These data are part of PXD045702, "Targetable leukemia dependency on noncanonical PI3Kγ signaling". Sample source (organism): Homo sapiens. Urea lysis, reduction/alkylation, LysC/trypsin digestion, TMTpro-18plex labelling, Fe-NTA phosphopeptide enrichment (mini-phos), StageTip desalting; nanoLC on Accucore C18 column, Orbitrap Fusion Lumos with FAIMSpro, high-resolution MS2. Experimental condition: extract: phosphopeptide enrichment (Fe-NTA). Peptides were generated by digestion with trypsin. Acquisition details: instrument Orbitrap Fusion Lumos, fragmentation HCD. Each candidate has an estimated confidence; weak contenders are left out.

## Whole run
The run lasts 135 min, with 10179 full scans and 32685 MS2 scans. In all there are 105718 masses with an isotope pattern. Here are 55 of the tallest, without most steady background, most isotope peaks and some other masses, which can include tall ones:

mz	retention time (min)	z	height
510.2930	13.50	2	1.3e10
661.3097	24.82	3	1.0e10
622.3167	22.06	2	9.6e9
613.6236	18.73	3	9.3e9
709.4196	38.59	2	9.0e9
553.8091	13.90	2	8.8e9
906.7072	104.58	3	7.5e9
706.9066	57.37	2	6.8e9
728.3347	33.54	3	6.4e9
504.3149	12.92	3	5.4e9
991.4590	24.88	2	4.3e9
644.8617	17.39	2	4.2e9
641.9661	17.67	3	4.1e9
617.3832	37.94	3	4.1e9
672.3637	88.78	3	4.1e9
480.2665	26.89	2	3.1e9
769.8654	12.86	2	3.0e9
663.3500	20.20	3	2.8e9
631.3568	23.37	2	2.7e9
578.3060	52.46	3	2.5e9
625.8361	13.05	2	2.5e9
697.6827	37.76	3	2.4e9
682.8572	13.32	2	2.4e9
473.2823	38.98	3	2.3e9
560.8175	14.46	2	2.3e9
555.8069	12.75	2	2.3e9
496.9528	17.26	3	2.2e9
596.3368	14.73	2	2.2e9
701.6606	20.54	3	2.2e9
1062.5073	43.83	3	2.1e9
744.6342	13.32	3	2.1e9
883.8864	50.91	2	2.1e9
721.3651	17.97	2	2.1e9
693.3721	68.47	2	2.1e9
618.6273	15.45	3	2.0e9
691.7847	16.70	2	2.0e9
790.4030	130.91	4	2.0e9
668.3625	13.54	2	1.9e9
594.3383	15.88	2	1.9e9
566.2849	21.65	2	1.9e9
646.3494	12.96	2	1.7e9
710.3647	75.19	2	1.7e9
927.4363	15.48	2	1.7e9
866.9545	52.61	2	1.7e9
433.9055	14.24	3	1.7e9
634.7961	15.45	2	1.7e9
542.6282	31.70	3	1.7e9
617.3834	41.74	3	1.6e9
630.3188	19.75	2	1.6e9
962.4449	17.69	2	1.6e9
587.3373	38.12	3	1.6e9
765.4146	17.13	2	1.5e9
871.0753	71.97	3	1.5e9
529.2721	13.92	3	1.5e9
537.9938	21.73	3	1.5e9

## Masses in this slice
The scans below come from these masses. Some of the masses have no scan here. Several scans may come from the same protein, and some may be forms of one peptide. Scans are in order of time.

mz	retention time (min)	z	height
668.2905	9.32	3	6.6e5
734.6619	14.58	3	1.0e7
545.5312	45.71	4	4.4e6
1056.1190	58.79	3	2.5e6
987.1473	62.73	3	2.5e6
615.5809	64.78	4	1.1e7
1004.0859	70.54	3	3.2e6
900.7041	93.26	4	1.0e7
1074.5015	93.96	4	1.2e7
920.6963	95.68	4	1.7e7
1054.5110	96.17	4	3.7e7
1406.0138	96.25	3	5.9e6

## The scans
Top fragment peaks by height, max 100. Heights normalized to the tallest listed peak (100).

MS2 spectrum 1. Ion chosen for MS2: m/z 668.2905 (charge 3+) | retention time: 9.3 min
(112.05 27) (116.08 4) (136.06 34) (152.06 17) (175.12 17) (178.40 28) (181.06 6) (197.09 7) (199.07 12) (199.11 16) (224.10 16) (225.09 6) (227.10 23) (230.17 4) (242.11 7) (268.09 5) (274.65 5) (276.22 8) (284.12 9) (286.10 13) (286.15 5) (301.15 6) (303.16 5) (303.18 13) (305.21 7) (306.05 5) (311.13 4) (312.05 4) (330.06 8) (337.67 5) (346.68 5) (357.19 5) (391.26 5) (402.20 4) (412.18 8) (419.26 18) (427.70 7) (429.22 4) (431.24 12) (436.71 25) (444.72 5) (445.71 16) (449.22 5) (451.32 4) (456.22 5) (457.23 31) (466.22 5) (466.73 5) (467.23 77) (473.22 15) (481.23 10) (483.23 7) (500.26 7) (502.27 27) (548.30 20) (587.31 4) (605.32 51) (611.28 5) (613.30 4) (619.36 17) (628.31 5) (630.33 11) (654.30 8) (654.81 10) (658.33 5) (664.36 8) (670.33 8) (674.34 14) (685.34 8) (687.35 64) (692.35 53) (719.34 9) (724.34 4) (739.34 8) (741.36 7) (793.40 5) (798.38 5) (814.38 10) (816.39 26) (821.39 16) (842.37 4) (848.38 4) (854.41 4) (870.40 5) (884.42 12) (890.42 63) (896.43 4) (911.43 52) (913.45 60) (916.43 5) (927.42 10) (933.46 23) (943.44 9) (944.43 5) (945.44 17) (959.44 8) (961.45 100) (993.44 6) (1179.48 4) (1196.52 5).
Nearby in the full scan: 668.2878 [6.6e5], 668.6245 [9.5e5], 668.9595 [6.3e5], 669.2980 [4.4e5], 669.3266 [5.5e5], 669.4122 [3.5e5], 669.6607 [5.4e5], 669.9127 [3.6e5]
Fragment matches: none
Proposed sequence: no peptide assigned

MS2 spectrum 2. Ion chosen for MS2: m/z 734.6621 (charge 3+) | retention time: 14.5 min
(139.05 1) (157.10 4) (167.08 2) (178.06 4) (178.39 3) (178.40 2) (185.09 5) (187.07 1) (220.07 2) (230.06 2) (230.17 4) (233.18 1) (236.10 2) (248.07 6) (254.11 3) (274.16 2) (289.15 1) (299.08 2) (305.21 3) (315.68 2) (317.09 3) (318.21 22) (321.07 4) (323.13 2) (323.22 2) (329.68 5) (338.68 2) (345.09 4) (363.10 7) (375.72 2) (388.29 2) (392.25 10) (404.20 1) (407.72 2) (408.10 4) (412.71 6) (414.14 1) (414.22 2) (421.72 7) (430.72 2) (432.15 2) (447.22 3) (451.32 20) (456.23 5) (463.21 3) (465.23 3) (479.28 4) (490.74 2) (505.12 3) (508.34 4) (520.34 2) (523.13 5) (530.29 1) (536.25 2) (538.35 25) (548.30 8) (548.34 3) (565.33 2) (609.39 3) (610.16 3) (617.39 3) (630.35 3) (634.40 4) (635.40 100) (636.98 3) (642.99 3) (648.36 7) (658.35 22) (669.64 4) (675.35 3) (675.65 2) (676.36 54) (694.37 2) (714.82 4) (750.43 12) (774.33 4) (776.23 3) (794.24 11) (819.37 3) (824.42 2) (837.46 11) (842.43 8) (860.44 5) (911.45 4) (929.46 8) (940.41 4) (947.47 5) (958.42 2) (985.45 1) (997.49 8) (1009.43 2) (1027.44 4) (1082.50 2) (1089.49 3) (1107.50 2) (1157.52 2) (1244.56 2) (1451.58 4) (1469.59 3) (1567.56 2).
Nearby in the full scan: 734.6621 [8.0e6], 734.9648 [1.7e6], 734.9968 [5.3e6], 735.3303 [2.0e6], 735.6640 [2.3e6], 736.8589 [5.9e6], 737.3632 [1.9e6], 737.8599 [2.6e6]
Fragment matches:
int. PS-CO	157.10
int. PS-H2O	167.08
int. PS	185.09
int. SC[+57.0215]-CO	220.07
int. SC[+57.0215]-H2O	230.06
int. SC[+57.0215]	248.07
tag ion	305.21
y3 2+	318.21
int. C[+57.0215]C[+57.0215]	321.07
int. C[+57.0215]SD-H2O	345.09
int. C[+57.0215]SD	363.10
y4 2+	375.72
b1	392.25
int. SC[+57.0215]C[+57.0215]	408.10
int. PSSC[+57.0215]	432.15
y1	451.32
b2	479.28
y6-NH3 2+	490.74
y2-H2O	520.34
int. C[+57.0215]C[+57.0215]SD	523.13
y2	538.35
b3-H3PO4	548.30
y3-H2O	617.39
y3	635.40
b4-H3PO4	676.36
y10 2+	714.82
y4	750.43
b4	774.33
y5	837.46
b6-H3PO4	860.44
b6-H2O	940.41
b7-H3PO4	947.47
b6	958.42
y6	997.49
b7-H2O	1027.44
b8-H3PO4	1107.50
y7	1157.52
y8	1244.56
b11-H3PO4	1469.59
b11	1567.56
Proposed sequence: [+304.2071]-SSS[+79.9663]QPSSC[+57.0215]C[+57.0215]SDPSK[+304.2071] (prob. 0.95)

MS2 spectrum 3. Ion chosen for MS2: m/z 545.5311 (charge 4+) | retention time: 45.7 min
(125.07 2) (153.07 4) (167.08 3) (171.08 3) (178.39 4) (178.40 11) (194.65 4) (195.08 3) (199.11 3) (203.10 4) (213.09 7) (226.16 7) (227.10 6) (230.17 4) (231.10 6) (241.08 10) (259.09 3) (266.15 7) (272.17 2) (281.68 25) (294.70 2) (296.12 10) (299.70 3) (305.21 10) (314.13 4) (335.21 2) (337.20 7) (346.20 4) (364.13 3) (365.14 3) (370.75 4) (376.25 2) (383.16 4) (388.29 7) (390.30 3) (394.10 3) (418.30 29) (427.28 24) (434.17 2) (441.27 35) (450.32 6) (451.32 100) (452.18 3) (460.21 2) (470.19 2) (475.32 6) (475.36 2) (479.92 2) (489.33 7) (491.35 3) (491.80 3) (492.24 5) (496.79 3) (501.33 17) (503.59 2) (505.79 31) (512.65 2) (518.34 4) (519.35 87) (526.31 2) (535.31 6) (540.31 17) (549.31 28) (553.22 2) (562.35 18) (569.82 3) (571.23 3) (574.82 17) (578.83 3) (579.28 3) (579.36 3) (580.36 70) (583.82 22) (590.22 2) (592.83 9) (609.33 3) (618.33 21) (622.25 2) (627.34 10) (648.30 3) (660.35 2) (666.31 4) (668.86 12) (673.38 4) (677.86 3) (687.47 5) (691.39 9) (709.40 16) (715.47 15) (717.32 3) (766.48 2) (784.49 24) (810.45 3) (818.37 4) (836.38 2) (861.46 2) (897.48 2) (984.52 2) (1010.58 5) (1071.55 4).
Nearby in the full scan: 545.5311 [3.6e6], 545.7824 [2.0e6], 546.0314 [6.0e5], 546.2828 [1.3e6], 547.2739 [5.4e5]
Fragment matches:
int. TP	199.11
int. TE-CO	203.10
int. TE-H2O	213.09
y1 2+	226.16
int. PE	227.10
int. TE	231.10
int. EE-H2O	241.08
int. EE	259.09
y2-H2O 2+	281.68
int. PES-H2O	296.12
tag ion	305.21
int. PES	314.13
y3-H2O 2+	346.20
int. PVS[+79.9663]	364.13
a1	390.30
int. S[+79.9663]PE	394.10
b1	418.30
y1	451.32
a2	491.35
b2-H2O	501.33
b2	519.35
y2-H2O	562.35
y2	580.36
int. PVS[+79.9663]PE	590.22
a4	687.47
y3-H2O	691.39
y3	709.40
b4	715.47
b5-H3PO4	784.49
y4	810.45
y5	897.48
y6	984.52
b7-H3PO4	1010.58
y7	1071.55
Proposed sequence: [+304.2071]-LTPVS[+79.9663]PESSSTEEK[+304.2071] (prob. 0.99)

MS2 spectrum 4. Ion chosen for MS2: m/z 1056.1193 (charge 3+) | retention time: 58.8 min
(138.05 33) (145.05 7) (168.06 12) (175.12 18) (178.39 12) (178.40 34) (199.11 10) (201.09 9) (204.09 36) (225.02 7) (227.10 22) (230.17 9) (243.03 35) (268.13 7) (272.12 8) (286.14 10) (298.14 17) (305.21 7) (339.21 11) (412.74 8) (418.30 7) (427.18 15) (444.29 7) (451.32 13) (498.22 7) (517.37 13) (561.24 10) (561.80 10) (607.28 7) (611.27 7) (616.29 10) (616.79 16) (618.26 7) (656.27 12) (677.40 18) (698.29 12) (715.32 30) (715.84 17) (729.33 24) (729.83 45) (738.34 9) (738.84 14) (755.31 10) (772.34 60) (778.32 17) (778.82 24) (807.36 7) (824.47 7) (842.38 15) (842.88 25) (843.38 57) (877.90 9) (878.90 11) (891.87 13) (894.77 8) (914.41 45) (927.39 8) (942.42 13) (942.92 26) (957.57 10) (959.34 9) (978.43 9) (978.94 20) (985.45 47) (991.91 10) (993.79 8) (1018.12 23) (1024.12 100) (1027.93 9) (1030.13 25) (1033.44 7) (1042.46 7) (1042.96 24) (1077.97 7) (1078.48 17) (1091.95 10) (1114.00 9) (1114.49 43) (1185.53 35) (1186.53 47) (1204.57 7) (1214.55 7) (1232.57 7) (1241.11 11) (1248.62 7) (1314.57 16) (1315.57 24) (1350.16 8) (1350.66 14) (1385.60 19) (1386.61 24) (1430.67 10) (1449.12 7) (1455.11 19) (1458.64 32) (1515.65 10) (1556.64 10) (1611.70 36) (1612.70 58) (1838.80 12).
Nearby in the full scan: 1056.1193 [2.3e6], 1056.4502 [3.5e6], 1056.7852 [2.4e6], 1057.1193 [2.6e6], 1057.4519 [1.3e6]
Fragment matches:
y1	175.12
y4-H2O 2+	272.12
int. PEA	298.14
tag ion	305.21
b3-H3PO4 2+	339.21
b4-H3PO4 2+	412.74
int. EPEA	427.18
int. PEAEA	498.22
y4	561.24
b7-H3PO4 2+	616.29
y5	618.26
b7-H2O 2+	656.27
b3-H3PO4	677.40
y6-NH3	698.29
y6	715.32
b9-H3PO4 2+	729.33
y7-NH3	755.31
y7	772.34
b9 2+	778.32
b9 2+ 13C	778.82
b4-H3PO4	824.47
b11-H3PO4 2+	842.38
b11-H3PO4 2+ 13C	842.88
y8	843.38
b12-H3PO4 2+	877.90
y9	914.41
b13-H3PO4 2+	942.42
b13-H3PO4 2+ 13C	942.92
y10	985.45
b15-H3PO4 2+	1042.46
b16-H3PO4 2+	1077.97
b16-H3PO4 2+ 13C	1078.48
y11	1114.49
y12	1185.53
y12 13C	1186.53
y13	1314.57
y13 13C	1315.57
y14	1385.60
y14 13C	1386.61
y16	1611.70
y16 13C	1612.70
Proposed sequence: [+304.2071]-RFS[+79.9663]FC[+57.0215]C[+57.0215]SPEPEAEAEAAAGPGPC[+57.0215]ER (prob. 0.98)

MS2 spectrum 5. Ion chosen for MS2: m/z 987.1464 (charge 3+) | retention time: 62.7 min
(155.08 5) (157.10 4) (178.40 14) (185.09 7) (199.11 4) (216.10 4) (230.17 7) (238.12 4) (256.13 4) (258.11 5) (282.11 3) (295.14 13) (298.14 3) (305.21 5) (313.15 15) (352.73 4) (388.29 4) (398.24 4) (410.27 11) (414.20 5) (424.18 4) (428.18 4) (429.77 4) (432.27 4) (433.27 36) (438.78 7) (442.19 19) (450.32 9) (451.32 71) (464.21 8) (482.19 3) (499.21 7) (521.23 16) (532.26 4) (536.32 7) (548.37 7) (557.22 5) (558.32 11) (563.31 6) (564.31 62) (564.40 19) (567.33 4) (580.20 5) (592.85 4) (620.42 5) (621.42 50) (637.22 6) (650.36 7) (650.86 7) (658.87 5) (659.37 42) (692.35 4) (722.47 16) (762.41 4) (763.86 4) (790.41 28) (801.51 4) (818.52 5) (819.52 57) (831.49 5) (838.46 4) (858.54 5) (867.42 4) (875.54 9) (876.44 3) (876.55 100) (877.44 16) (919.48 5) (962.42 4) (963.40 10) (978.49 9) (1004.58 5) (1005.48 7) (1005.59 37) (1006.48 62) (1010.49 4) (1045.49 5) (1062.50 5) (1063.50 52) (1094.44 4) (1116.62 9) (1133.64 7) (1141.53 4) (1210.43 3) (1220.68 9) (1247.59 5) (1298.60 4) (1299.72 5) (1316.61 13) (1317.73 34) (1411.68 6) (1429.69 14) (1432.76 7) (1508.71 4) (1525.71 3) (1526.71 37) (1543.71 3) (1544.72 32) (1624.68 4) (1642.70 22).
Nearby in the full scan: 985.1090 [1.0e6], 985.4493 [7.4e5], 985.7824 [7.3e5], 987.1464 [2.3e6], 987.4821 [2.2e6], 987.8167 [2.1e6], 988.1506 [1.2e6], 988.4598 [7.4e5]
Fragment matches:
int. GP	155.08
int. PS-CO	157.10
int. PS	185.09
int. PT	199.11
int. SQ	216.10
int. GPT-H2O	238.12
int. GPT	256.13
int. QE	258.11
int. PSQ-H2O	295.14
tag ion	305.21
int. PSQ	313.15
y4-H2O 2+	352.73
y5 2+	410.27
int. DPSQ	428.18
y6-H2O 2+	429.77
b1	433.27
y6 2+	438.78
int. PSQE	442.19
y1	451.32
int. PSQEG	499.21
a2	536.32
y8-H2O 2+	558.32
b2	564.31
y2	564.40
y8 2+	567.33
int. PSS[+79.9663]LD	580.20
y3	621.42
y10-H2O 2+	650.36
y10-NH3 2+	650.86
y10 2+	659.37
y4	722.47
a4	762.41
b4	790.41
y5-H2O	801.51
y5	819.52
y6-H2O	858.54
y6	876.55
b5	877.44
a6	978.49
y7	1005.59
b6	1006.48
b7-H2O	1045.49
b7	1063.50
y8-NH3	1116.62
y8	1133.64
y9	1220.68
b9	1247.59
y10-H2O	1299.72
b10-H3PO4	1316.61
y10	1317.73
b11-H3PO4	1429.69
y11	1432.76
b12-H3PO4	1544.72
b12-H2O	1624.68
b12	1642.70
Proposed sequence: [+304.2071]-QMPESEGPSS[+79.9663]LDPSQEGPTGLK[+304.2071] (prob. 0.90); else [+304.2071]-QMPESEGPS[+79.9663]SLDPSQEGPTGLK[+304.2071] (prob. 0.05)
These differ only in where the modification sits.

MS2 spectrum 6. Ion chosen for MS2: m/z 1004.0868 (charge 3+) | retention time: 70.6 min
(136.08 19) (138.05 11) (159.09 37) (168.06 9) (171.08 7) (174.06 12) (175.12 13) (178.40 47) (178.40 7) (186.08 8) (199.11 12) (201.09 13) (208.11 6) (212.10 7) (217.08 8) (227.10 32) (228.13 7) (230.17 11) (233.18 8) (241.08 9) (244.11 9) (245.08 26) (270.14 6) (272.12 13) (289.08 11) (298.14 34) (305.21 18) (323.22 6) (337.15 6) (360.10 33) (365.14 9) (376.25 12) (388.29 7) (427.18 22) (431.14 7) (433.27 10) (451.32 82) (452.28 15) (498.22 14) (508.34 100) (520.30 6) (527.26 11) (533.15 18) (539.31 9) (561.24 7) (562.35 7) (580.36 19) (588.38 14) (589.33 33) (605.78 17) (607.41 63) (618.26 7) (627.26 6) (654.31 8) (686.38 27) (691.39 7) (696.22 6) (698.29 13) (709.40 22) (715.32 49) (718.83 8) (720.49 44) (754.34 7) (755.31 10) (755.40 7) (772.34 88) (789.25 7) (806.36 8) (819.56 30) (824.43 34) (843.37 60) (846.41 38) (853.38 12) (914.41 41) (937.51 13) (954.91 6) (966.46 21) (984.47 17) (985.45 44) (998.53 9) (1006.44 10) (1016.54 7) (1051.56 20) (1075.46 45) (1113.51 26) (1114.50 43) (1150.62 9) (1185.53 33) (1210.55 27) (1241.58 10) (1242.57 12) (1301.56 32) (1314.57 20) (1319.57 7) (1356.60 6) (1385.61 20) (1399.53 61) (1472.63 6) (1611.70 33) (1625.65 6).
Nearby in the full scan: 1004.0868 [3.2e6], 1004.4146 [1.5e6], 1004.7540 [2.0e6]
Compared with scan 4, the neutral mass is about 156.10 Da lighter. The peaks in common include scan 4's y8, y9, y10, y11, y12, y13, y14 and y16.
Fragment matches:
y1	175.12
int. GPG	212.10
y4-H2O 2+	272.12
int. PEA	298.14
tag ion	305.21
int. EPEA	427.18
b1	452.28
int. PEAEA	498.22
b2	539.31
y4	561.24
y5	618.26
int. PEAEAE	627.26
b3	686.38
y6-NH3	698.29
y6	715.32
y7-NH3	755.31
y7	772.34
y16 2+	806.36
y8	843.37
b4	846.41
y9	914.41
y10	985.45
b5	1006.44
b6-H3PO4	1075.46
y11	1114.50
y12	1185.53
b8-H3PO4	1301.56
y13	1314.57
y14	1385.61
b8	1399.53
y16	1611.70
Proposed sequence: [+304.2071]-FSFC[+57.0215]C[+57.0215]S[+79.9663]PEPEAEAEAAAGPGPC[+57.0215]ER (prob. 0.99)

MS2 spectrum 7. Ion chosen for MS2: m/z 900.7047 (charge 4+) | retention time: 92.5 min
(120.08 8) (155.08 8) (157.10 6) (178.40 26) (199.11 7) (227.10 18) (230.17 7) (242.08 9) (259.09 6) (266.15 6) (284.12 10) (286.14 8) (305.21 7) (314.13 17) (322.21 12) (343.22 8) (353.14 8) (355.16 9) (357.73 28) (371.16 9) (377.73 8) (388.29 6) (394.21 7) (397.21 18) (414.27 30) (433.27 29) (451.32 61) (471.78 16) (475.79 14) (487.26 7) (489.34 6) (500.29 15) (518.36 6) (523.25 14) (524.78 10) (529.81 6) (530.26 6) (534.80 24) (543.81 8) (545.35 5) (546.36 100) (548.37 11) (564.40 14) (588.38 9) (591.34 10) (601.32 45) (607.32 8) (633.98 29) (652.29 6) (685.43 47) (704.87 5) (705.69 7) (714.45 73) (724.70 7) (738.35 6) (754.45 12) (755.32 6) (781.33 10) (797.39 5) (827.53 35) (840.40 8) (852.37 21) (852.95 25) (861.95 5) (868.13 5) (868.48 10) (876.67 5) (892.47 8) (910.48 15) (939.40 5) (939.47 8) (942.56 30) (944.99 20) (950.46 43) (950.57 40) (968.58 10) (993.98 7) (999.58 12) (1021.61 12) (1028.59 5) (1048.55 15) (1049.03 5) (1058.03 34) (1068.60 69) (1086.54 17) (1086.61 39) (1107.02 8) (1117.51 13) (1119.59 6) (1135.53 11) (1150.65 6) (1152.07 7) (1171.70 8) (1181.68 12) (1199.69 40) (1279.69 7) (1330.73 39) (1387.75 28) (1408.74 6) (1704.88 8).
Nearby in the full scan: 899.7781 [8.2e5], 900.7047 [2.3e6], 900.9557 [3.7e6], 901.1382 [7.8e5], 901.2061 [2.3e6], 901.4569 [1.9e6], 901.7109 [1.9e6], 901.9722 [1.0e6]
Fragment matches:
int. GP	155.08
int. PE-CO	199.11
int. PE	227.10
int. EE	259.09
int. PPA	266.15
int. GPE	284.12
int. LDG	286.14
tag ion	305.21
int. PES	314.13
y3 2+	343.22
int. GPES	371.16
y4-H3PO4 2+	377.73
int. PPAQ	394.21
int. PALD	397.21
b1	433.27
y1	451.32
y6-H3PO4 2+	475.79
a2	518.36
int. PPAQE	523.25
y6 2+	524.78
b2	546.36
y2	588.38
y14 3+	633.98
int. PPAQEE	652.29
y3	685.43
y10-H3PO4 2+	704.87
b4	714.45
y17 3+	738.35
y4-H3PO4	754.45
b5	827.53
y13-H3PO4 2+	852.95
b6	942.56
y15-H3PO4 2+	944.99
y14 2+	950.46
y6-H3PO4	950.57
y15 2+	993.98
b7	999.58
y7-H3PO4	1021.61
y6	1048.55
y17-H3PO4 2+	1058.03
b8-H2O	1068.60
y18-H3PO4 2+	1086.54
b8	1086.61
y17 2+	1107.02
y7	1119.59
y18 2+	1135.53
y8-H3PO4	1150.65
y19-H3PO4 2+	1152.07
a9	1171.70
b9-H2O	1181.68
b9	1199.69
y9-H3PO4	1279.69
b10	1330.73
b11	1387.75
y10-H3PO4	1408.74
y13-H3PO4	1704.88
Proposed sequence: [+304.2071]-QLPALDGSLMGPESPPAQEEEAPVS[+79.9663]PHK[+304.2071] (prob. 0.99)

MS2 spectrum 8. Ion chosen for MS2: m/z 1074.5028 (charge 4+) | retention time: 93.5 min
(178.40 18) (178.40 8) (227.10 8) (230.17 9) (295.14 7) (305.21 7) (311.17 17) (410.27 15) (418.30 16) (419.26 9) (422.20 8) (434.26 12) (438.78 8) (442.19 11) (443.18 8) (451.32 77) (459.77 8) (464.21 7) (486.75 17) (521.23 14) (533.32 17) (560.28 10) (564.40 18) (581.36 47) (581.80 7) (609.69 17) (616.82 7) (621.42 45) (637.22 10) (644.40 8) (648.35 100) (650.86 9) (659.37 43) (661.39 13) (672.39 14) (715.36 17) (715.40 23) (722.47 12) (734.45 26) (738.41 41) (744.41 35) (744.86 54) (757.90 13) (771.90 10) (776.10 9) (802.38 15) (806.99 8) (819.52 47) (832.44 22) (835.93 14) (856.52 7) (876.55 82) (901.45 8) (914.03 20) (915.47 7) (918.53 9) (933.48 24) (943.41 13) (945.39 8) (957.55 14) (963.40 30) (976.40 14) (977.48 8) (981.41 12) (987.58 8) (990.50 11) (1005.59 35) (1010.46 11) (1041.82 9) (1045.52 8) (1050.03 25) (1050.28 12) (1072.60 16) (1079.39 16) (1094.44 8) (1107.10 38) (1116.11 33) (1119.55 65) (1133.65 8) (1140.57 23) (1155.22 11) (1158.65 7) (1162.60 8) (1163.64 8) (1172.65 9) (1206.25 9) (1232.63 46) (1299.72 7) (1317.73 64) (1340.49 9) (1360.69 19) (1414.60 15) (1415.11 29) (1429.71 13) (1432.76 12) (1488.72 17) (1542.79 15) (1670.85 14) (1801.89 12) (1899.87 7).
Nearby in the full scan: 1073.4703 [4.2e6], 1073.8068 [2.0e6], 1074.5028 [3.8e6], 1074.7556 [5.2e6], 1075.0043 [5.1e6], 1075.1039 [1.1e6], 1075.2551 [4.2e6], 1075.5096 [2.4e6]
Fragment matches:
int. PE	227.10
tag ion	305.21
y5 2+	410.27
b1	434.26
y6 2+	438.78
int. PSQE	442.19
int. PESE	443.18
y1	451.32
b2	533.32
y2	564.40
y3	621.42
b3	648.35
y10-NH3 2+	650.86
y10 2+	659.37
y4	722.47
y5	819.52
b5	832.44
y6	876.55
b6-H2O	915.47
b6	933.48
y16 2+	977.48
y7-H2O	987.58
b7	990.50
y7	1005.59
b8	1119.55
y8	1133.65
b9	1232.63
y10-H2O	1299.72
y10	1317.73
b10	1360.69
b11-H3PO4	1429.71
y11	1432.76
b12-H3PO4	1542.79
b13-H3PO4	1670.85
b14-H3PO4	1801.89
b14	1899.87
Proposed sequence: [+304.2071]-EVDPSTGELQS[+79.9663]LQMPESEGPS[+79.9663]SLDPSQEGPTGLK[+304.2071] (prob. 0.45); else [+304.2071]-EVDPSTGELQS[+79.9663]LQMPESEGPSS[+79.9663]LDPSQEGPTGLK[+304.2071] (prob. 0.35); else [+304.2071]-EVDPSTGELQS[+79.9663]LQMPES[+79.9663]EGPSSLDPSQEGPTGLK[+304.2071] (prob. 0.15)
These differ only in where the modification sits.

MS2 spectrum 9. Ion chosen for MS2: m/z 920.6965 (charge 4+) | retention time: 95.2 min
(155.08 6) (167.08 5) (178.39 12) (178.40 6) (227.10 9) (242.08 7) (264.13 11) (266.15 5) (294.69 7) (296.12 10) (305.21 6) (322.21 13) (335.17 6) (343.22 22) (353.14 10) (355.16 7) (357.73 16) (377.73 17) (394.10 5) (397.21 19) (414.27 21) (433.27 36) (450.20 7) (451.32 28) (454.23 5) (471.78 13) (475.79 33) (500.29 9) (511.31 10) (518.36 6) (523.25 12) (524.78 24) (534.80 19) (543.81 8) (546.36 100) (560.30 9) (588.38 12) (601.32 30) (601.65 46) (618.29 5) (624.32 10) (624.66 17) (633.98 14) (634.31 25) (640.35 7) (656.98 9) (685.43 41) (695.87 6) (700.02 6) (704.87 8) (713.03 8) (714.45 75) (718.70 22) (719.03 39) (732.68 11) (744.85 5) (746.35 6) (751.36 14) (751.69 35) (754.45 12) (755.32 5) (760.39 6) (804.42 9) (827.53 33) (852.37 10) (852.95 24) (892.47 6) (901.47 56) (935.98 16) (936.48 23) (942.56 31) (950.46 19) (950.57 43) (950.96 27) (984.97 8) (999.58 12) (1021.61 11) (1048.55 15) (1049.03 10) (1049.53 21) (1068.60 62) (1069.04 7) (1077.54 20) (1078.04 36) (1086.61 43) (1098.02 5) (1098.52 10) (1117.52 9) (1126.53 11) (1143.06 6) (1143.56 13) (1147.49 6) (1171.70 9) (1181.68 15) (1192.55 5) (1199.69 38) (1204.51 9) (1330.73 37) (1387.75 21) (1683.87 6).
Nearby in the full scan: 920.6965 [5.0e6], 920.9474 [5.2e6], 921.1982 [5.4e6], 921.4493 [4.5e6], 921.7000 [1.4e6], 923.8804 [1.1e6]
Relative to scan 7, this peptide measures about 79.97 Da heavier. The peaks in common include scan 7's y1, y2, y3, y3 2+, y6, y6 2+, y14 2+ and y14 3+.
Fragment matches:
int. GP	155.08
int. PE	227.10
int. PPA	266.15
y2 2+	294.69
tag ion	305.21
y3 2+	343.22
y4-H3PO4 2+	377.73
int. PES[+79.9663]	394.10
int. PALD	397.21
b1	433.27
y1	451.32
int. PALDG	454.23
y6-H3PO4 2+	475.79
y7-H3PO4 2+	511.31
a2	518.36
int. PPAQE	523.25
y6 2+	524.78
b2	546.36
y7 2+	560.30
y2	588.38
y14 3+	633.98
y14 3+ 13C	634.31
y9-H3PO4 2+	640.35
y3	685.43
y10-H3PO4 2+	704.87
b4	714.45
y10-H2O 2+	744.85
y4-H3PO4	754.45
y12-H3PO4 2+	804.42
b5	827.53
y13-H3PO4 2+	852.95
y14-H3PO4 2+	901.47
b6	942.56
y14 2+	950.46
y6-H3PO4	950.57
y14 2+ 13C	950.96
y15-H3PO4 2+	984.97
b7	999.58
y7-H3PO4	1021.61
y6	1048.55
b8-H2O	1068.60
b8	1086.61
y17-H3PO4 2+	1098.02
y17-H3PO4 2+ 13C	1098.52
y18-H3PO4 2+	1126.53
a9	1171.70
b9-H2O	1181.68
b9	1199.69
b10	1330.73
b11	1387.75
Proposed sequence: [+304.2071]-QLPALDGSLMGPES[+79.9663]PPAQEEEAPVS[+79.9663]PHK[+304.2071] (prob. 0.99)

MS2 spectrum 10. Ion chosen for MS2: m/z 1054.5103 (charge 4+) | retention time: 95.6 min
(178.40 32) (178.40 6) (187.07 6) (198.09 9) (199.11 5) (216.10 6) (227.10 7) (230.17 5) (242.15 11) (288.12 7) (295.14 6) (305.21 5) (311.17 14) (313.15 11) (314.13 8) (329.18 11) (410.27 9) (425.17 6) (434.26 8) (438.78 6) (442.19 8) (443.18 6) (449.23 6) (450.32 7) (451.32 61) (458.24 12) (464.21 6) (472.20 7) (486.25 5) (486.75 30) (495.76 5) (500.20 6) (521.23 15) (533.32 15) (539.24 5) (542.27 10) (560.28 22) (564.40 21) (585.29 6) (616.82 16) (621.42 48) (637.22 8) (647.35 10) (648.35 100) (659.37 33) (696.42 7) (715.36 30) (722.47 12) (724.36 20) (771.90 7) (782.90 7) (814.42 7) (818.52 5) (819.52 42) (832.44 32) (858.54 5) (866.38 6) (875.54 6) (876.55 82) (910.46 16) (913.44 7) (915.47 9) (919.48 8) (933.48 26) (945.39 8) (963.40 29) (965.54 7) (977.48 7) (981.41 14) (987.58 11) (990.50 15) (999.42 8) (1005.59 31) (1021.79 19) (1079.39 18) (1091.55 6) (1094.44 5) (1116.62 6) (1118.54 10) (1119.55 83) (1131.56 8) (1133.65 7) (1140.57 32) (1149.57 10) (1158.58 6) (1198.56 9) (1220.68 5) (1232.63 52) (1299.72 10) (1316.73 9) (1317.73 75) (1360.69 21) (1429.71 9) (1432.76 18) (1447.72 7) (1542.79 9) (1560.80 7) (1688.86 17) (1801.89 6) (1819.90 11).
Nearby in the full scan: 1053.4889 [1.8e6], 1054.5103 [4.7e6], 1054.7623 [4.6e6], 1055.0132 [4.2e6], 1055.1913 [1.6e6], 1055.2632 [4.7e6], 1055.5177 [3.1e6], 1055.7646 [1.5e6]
Fragment matches:
int. GE	187.07
int. QS-H2O	198.09
int. PT	199.11
int. QS	216.10
int. PE	227.10
int. LQ	242.15
int. TGE	288.12
int. PSQ-H2O	295.14
tag ion	305.21
int. LQS-H2O	311.17
int. PSQ	313.15
int. PES	314.13
int. LQS	329.18
y5 2+	410.27
b1	434.26
y6 2+	438.78
int. PSQE	442.19
int. PESE	443.18
y1	451.32
int. PSTGE	472.20
int. PESEG	500.20
b2	533.32
y2	564.40
int. PSTGEL	585.29
y3	621.42
b3	648.35
y10 2+	659.37
y4	722.47
b5-H2O	814.42
y5	819.52
b5	832.44
y6-H2O	858.54
y6	876.55
b6-H2O	915.47
b6	933.48
y16 2+	977.48
y7-H2O	987.58
b7	990.50
y7	1005.59
a8	1091.55
y8-NH3	1116.62
b8	1119.55
y8	1133.65
y20-H3PO4 2+	1149.57
y20 2+	1198.56
y9	1220.68
b9	1232.63
y10-H2O	1299.72
y10	1317.73
b10	1360.69
b11-H2O	1429.71
y11	1432.76
b11	1447.72
b12-H2O	1542.79
b12	1560.80
b13	1688.86
b14-H2O	1801.89
b14	1819.90
Proposed sequence: [+304.2071]-EVDPSTGELQSLQMPESEGPS[+79.9663]SLDPSQEGPTGLK[+304.2071] (prob. 0.45); else [+304.2071]-EVDPSTGELQSLQMPESEGPSS[+79.9663]LDPSQEGPTGLK[+304.2071] (prob. 0.40); else [+304.2071]-EVDPSTGELQSLQMPES[+79.9663]EGPSSLDPSQEGPTGLK[+304.2071] (prob. 0.15)
These differ only in where the modification sits.

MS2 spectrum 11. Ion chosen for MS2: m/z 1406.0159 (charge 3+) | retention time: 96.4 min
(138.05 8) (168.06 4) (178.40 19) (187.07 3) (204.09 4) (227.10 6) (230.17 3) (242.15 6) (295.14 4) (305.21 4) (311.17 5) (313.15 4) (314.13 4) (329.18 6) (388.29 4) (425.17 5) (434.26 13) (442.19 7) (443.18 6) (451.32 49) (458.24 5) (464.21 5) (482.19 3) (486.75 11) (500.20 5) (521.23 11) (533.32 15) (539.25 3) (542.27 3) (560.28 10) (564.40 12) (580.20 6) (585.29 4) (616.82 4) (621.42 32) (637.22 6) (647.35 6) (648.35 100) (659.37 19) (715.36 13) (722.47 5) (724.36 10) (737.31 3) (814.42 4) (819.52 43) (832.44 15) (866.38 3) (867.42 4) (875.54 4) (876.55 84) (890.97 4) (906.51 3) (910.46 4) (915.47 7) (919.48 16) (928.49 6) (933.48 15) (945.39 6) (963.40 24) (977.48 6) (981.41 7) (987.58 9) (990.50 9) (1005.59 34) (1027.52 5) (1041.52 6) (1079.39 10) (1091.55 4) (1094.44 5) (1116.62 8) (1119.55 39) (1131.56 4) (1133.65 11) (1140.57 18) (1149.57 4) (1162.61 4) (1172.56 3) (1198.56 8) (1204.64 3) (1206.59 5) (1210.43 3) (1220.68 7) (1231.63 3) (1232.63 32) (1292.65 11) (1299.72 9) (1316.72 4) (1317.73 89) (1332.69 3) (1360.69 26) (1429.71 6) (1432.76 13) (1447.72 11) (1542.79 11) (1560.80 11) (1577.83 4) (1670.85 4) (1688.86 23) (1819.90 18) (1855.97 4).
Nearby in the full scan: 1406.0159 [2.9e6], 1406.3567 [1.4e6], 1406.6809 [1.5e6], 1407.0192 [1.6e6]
Fragment matches:
int. GE	187.07
int. PE	227.10
int. LQ	242.15
int. PSQ-H2O	295.14
tag ion	305.21
int. LQS-H2O	311.17
int. PSQ	313.15
int. PES	314.13
int. LQS	329.18
b1	434.26
int. PSQE	442.19
int. PESE	443.18
y1	451.32
int. PESEG	500.20
b2	533.32
y2	564.40
int. PS[+79.9663]SLD	580.20
int. PSTGEL	585.29
y3	621.42
b3	648.35
y10 2+	659.37
y4	722.47
b5-H2O	814.42
y5	819.52
b5	832.44
y6	876.55
b6-H2O	915.47
y16-H3PO4 2+	928.49
b6	933.48
y16 2+	977.48
y7-H2O	987.58
b7	990.50
y7	1005.59
a8	1091.55
y8-NH3	1116.62
b8	1119.55
y8	1133.65
y20-H3PO4 2+	1149.57
y20 2+	1198.56
a9	1204.64
y9	1220.68
b9	1232.63
y10-H2O	1299.72
y10	1317.73
a10	1332.69
b10	1360.69
b11-H2O	1429.71
y11	1432.76
b11	1447.72
b12-H2O	1542.79
b12	1560.80
b13-H2O	1670.85
b13	1688.86
b14	1819.90
y16-H3PO4	1855.97
Proposed sequence: [+304.2071]-EVDPSTGELQSLQMPESEGPS[+79.9663]SLDPSQEGPTGLK[+304.2071] picked at isotope +1 (prob. 0.50); else [+304.2071]-EVDPSTGELQSLQMPESEGPSS[+79.9663]LDPSQEGPTGLK[+304.2071] picked at isotope +1 (prob. 0.40)
These differ only in where the modification sits.

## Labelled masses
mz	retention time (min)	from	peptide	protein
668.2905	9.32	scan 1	unknown	-
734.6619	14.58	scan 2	[+304.2071]-SSS[+79.9663]QPSSC[+57.0215]C[+57.0215]SDPSK[+304.2071]	SQSTM1
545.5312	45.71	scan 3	[+304.2071]-LTPVS[+79.9663]PESSSTEEK[+304.2071]	SQSTM1
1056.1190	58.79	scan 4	[+304.2071]-RFS[+79.9663]FC[+57.0215]C[+57.0215]SPEPEAEAEAAAGPGPC[+57.0215]ER	SQSTM1
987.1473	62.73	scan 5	[+304.2071]-QMPESEGPSS[+79.9663]LDPSQEGPTGLK[+304.2071] (site uncertain)	SQSTM1
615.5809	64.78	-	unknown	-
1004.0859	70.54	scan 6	[+304.2071]-FSFC[+57.0215]C[+57.0215]S[+79.9663]PEPEAEAEAAAGPGPC[+57.0215]ER	SQSTM1
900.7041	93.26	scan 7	[+304.2071]-QLPALDGSLMGPESPPAQEEEAPVS[+79.9663]PHK[+304.2071]	KRI1
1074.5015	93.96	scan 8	[+304.2071]-EVDPSTGELQS[+79.9663]LQMPESEGPS[+79.9663]SLDPSQEGPTGLK[+304.2071] (site uncertain)	SQSTM1
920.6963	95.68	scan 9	[+304.2071]-QLPALDGSLMGPES[+79.9663]PPAQEEEAPVS[+79.9663]PHK[+304.2071]	KRI1
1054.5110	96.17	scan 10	[+304.2071]-EVDPSTGELQSLQMPESEGPS[+79.9663]SLDPSQEGPTGLK[+304.2071] (site uncertain)	SQSTM1
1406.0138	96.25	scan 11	[+304.2071]-EVDPSTGELQSLQMPESEGPS[+79.9663]SLDPSQEGPTGLK[+304.2071] picked at isotope +1 (site uncertain)	SQSTM1

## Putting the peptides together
- Scans 2, 3, 4, 5, 6, 8, 10 and 11: 6 peptides of Sequestosome-1 (SQSTM1, Q13501). These scans cover residues 22-46, 268-295 and 345-378 of its 440 residues.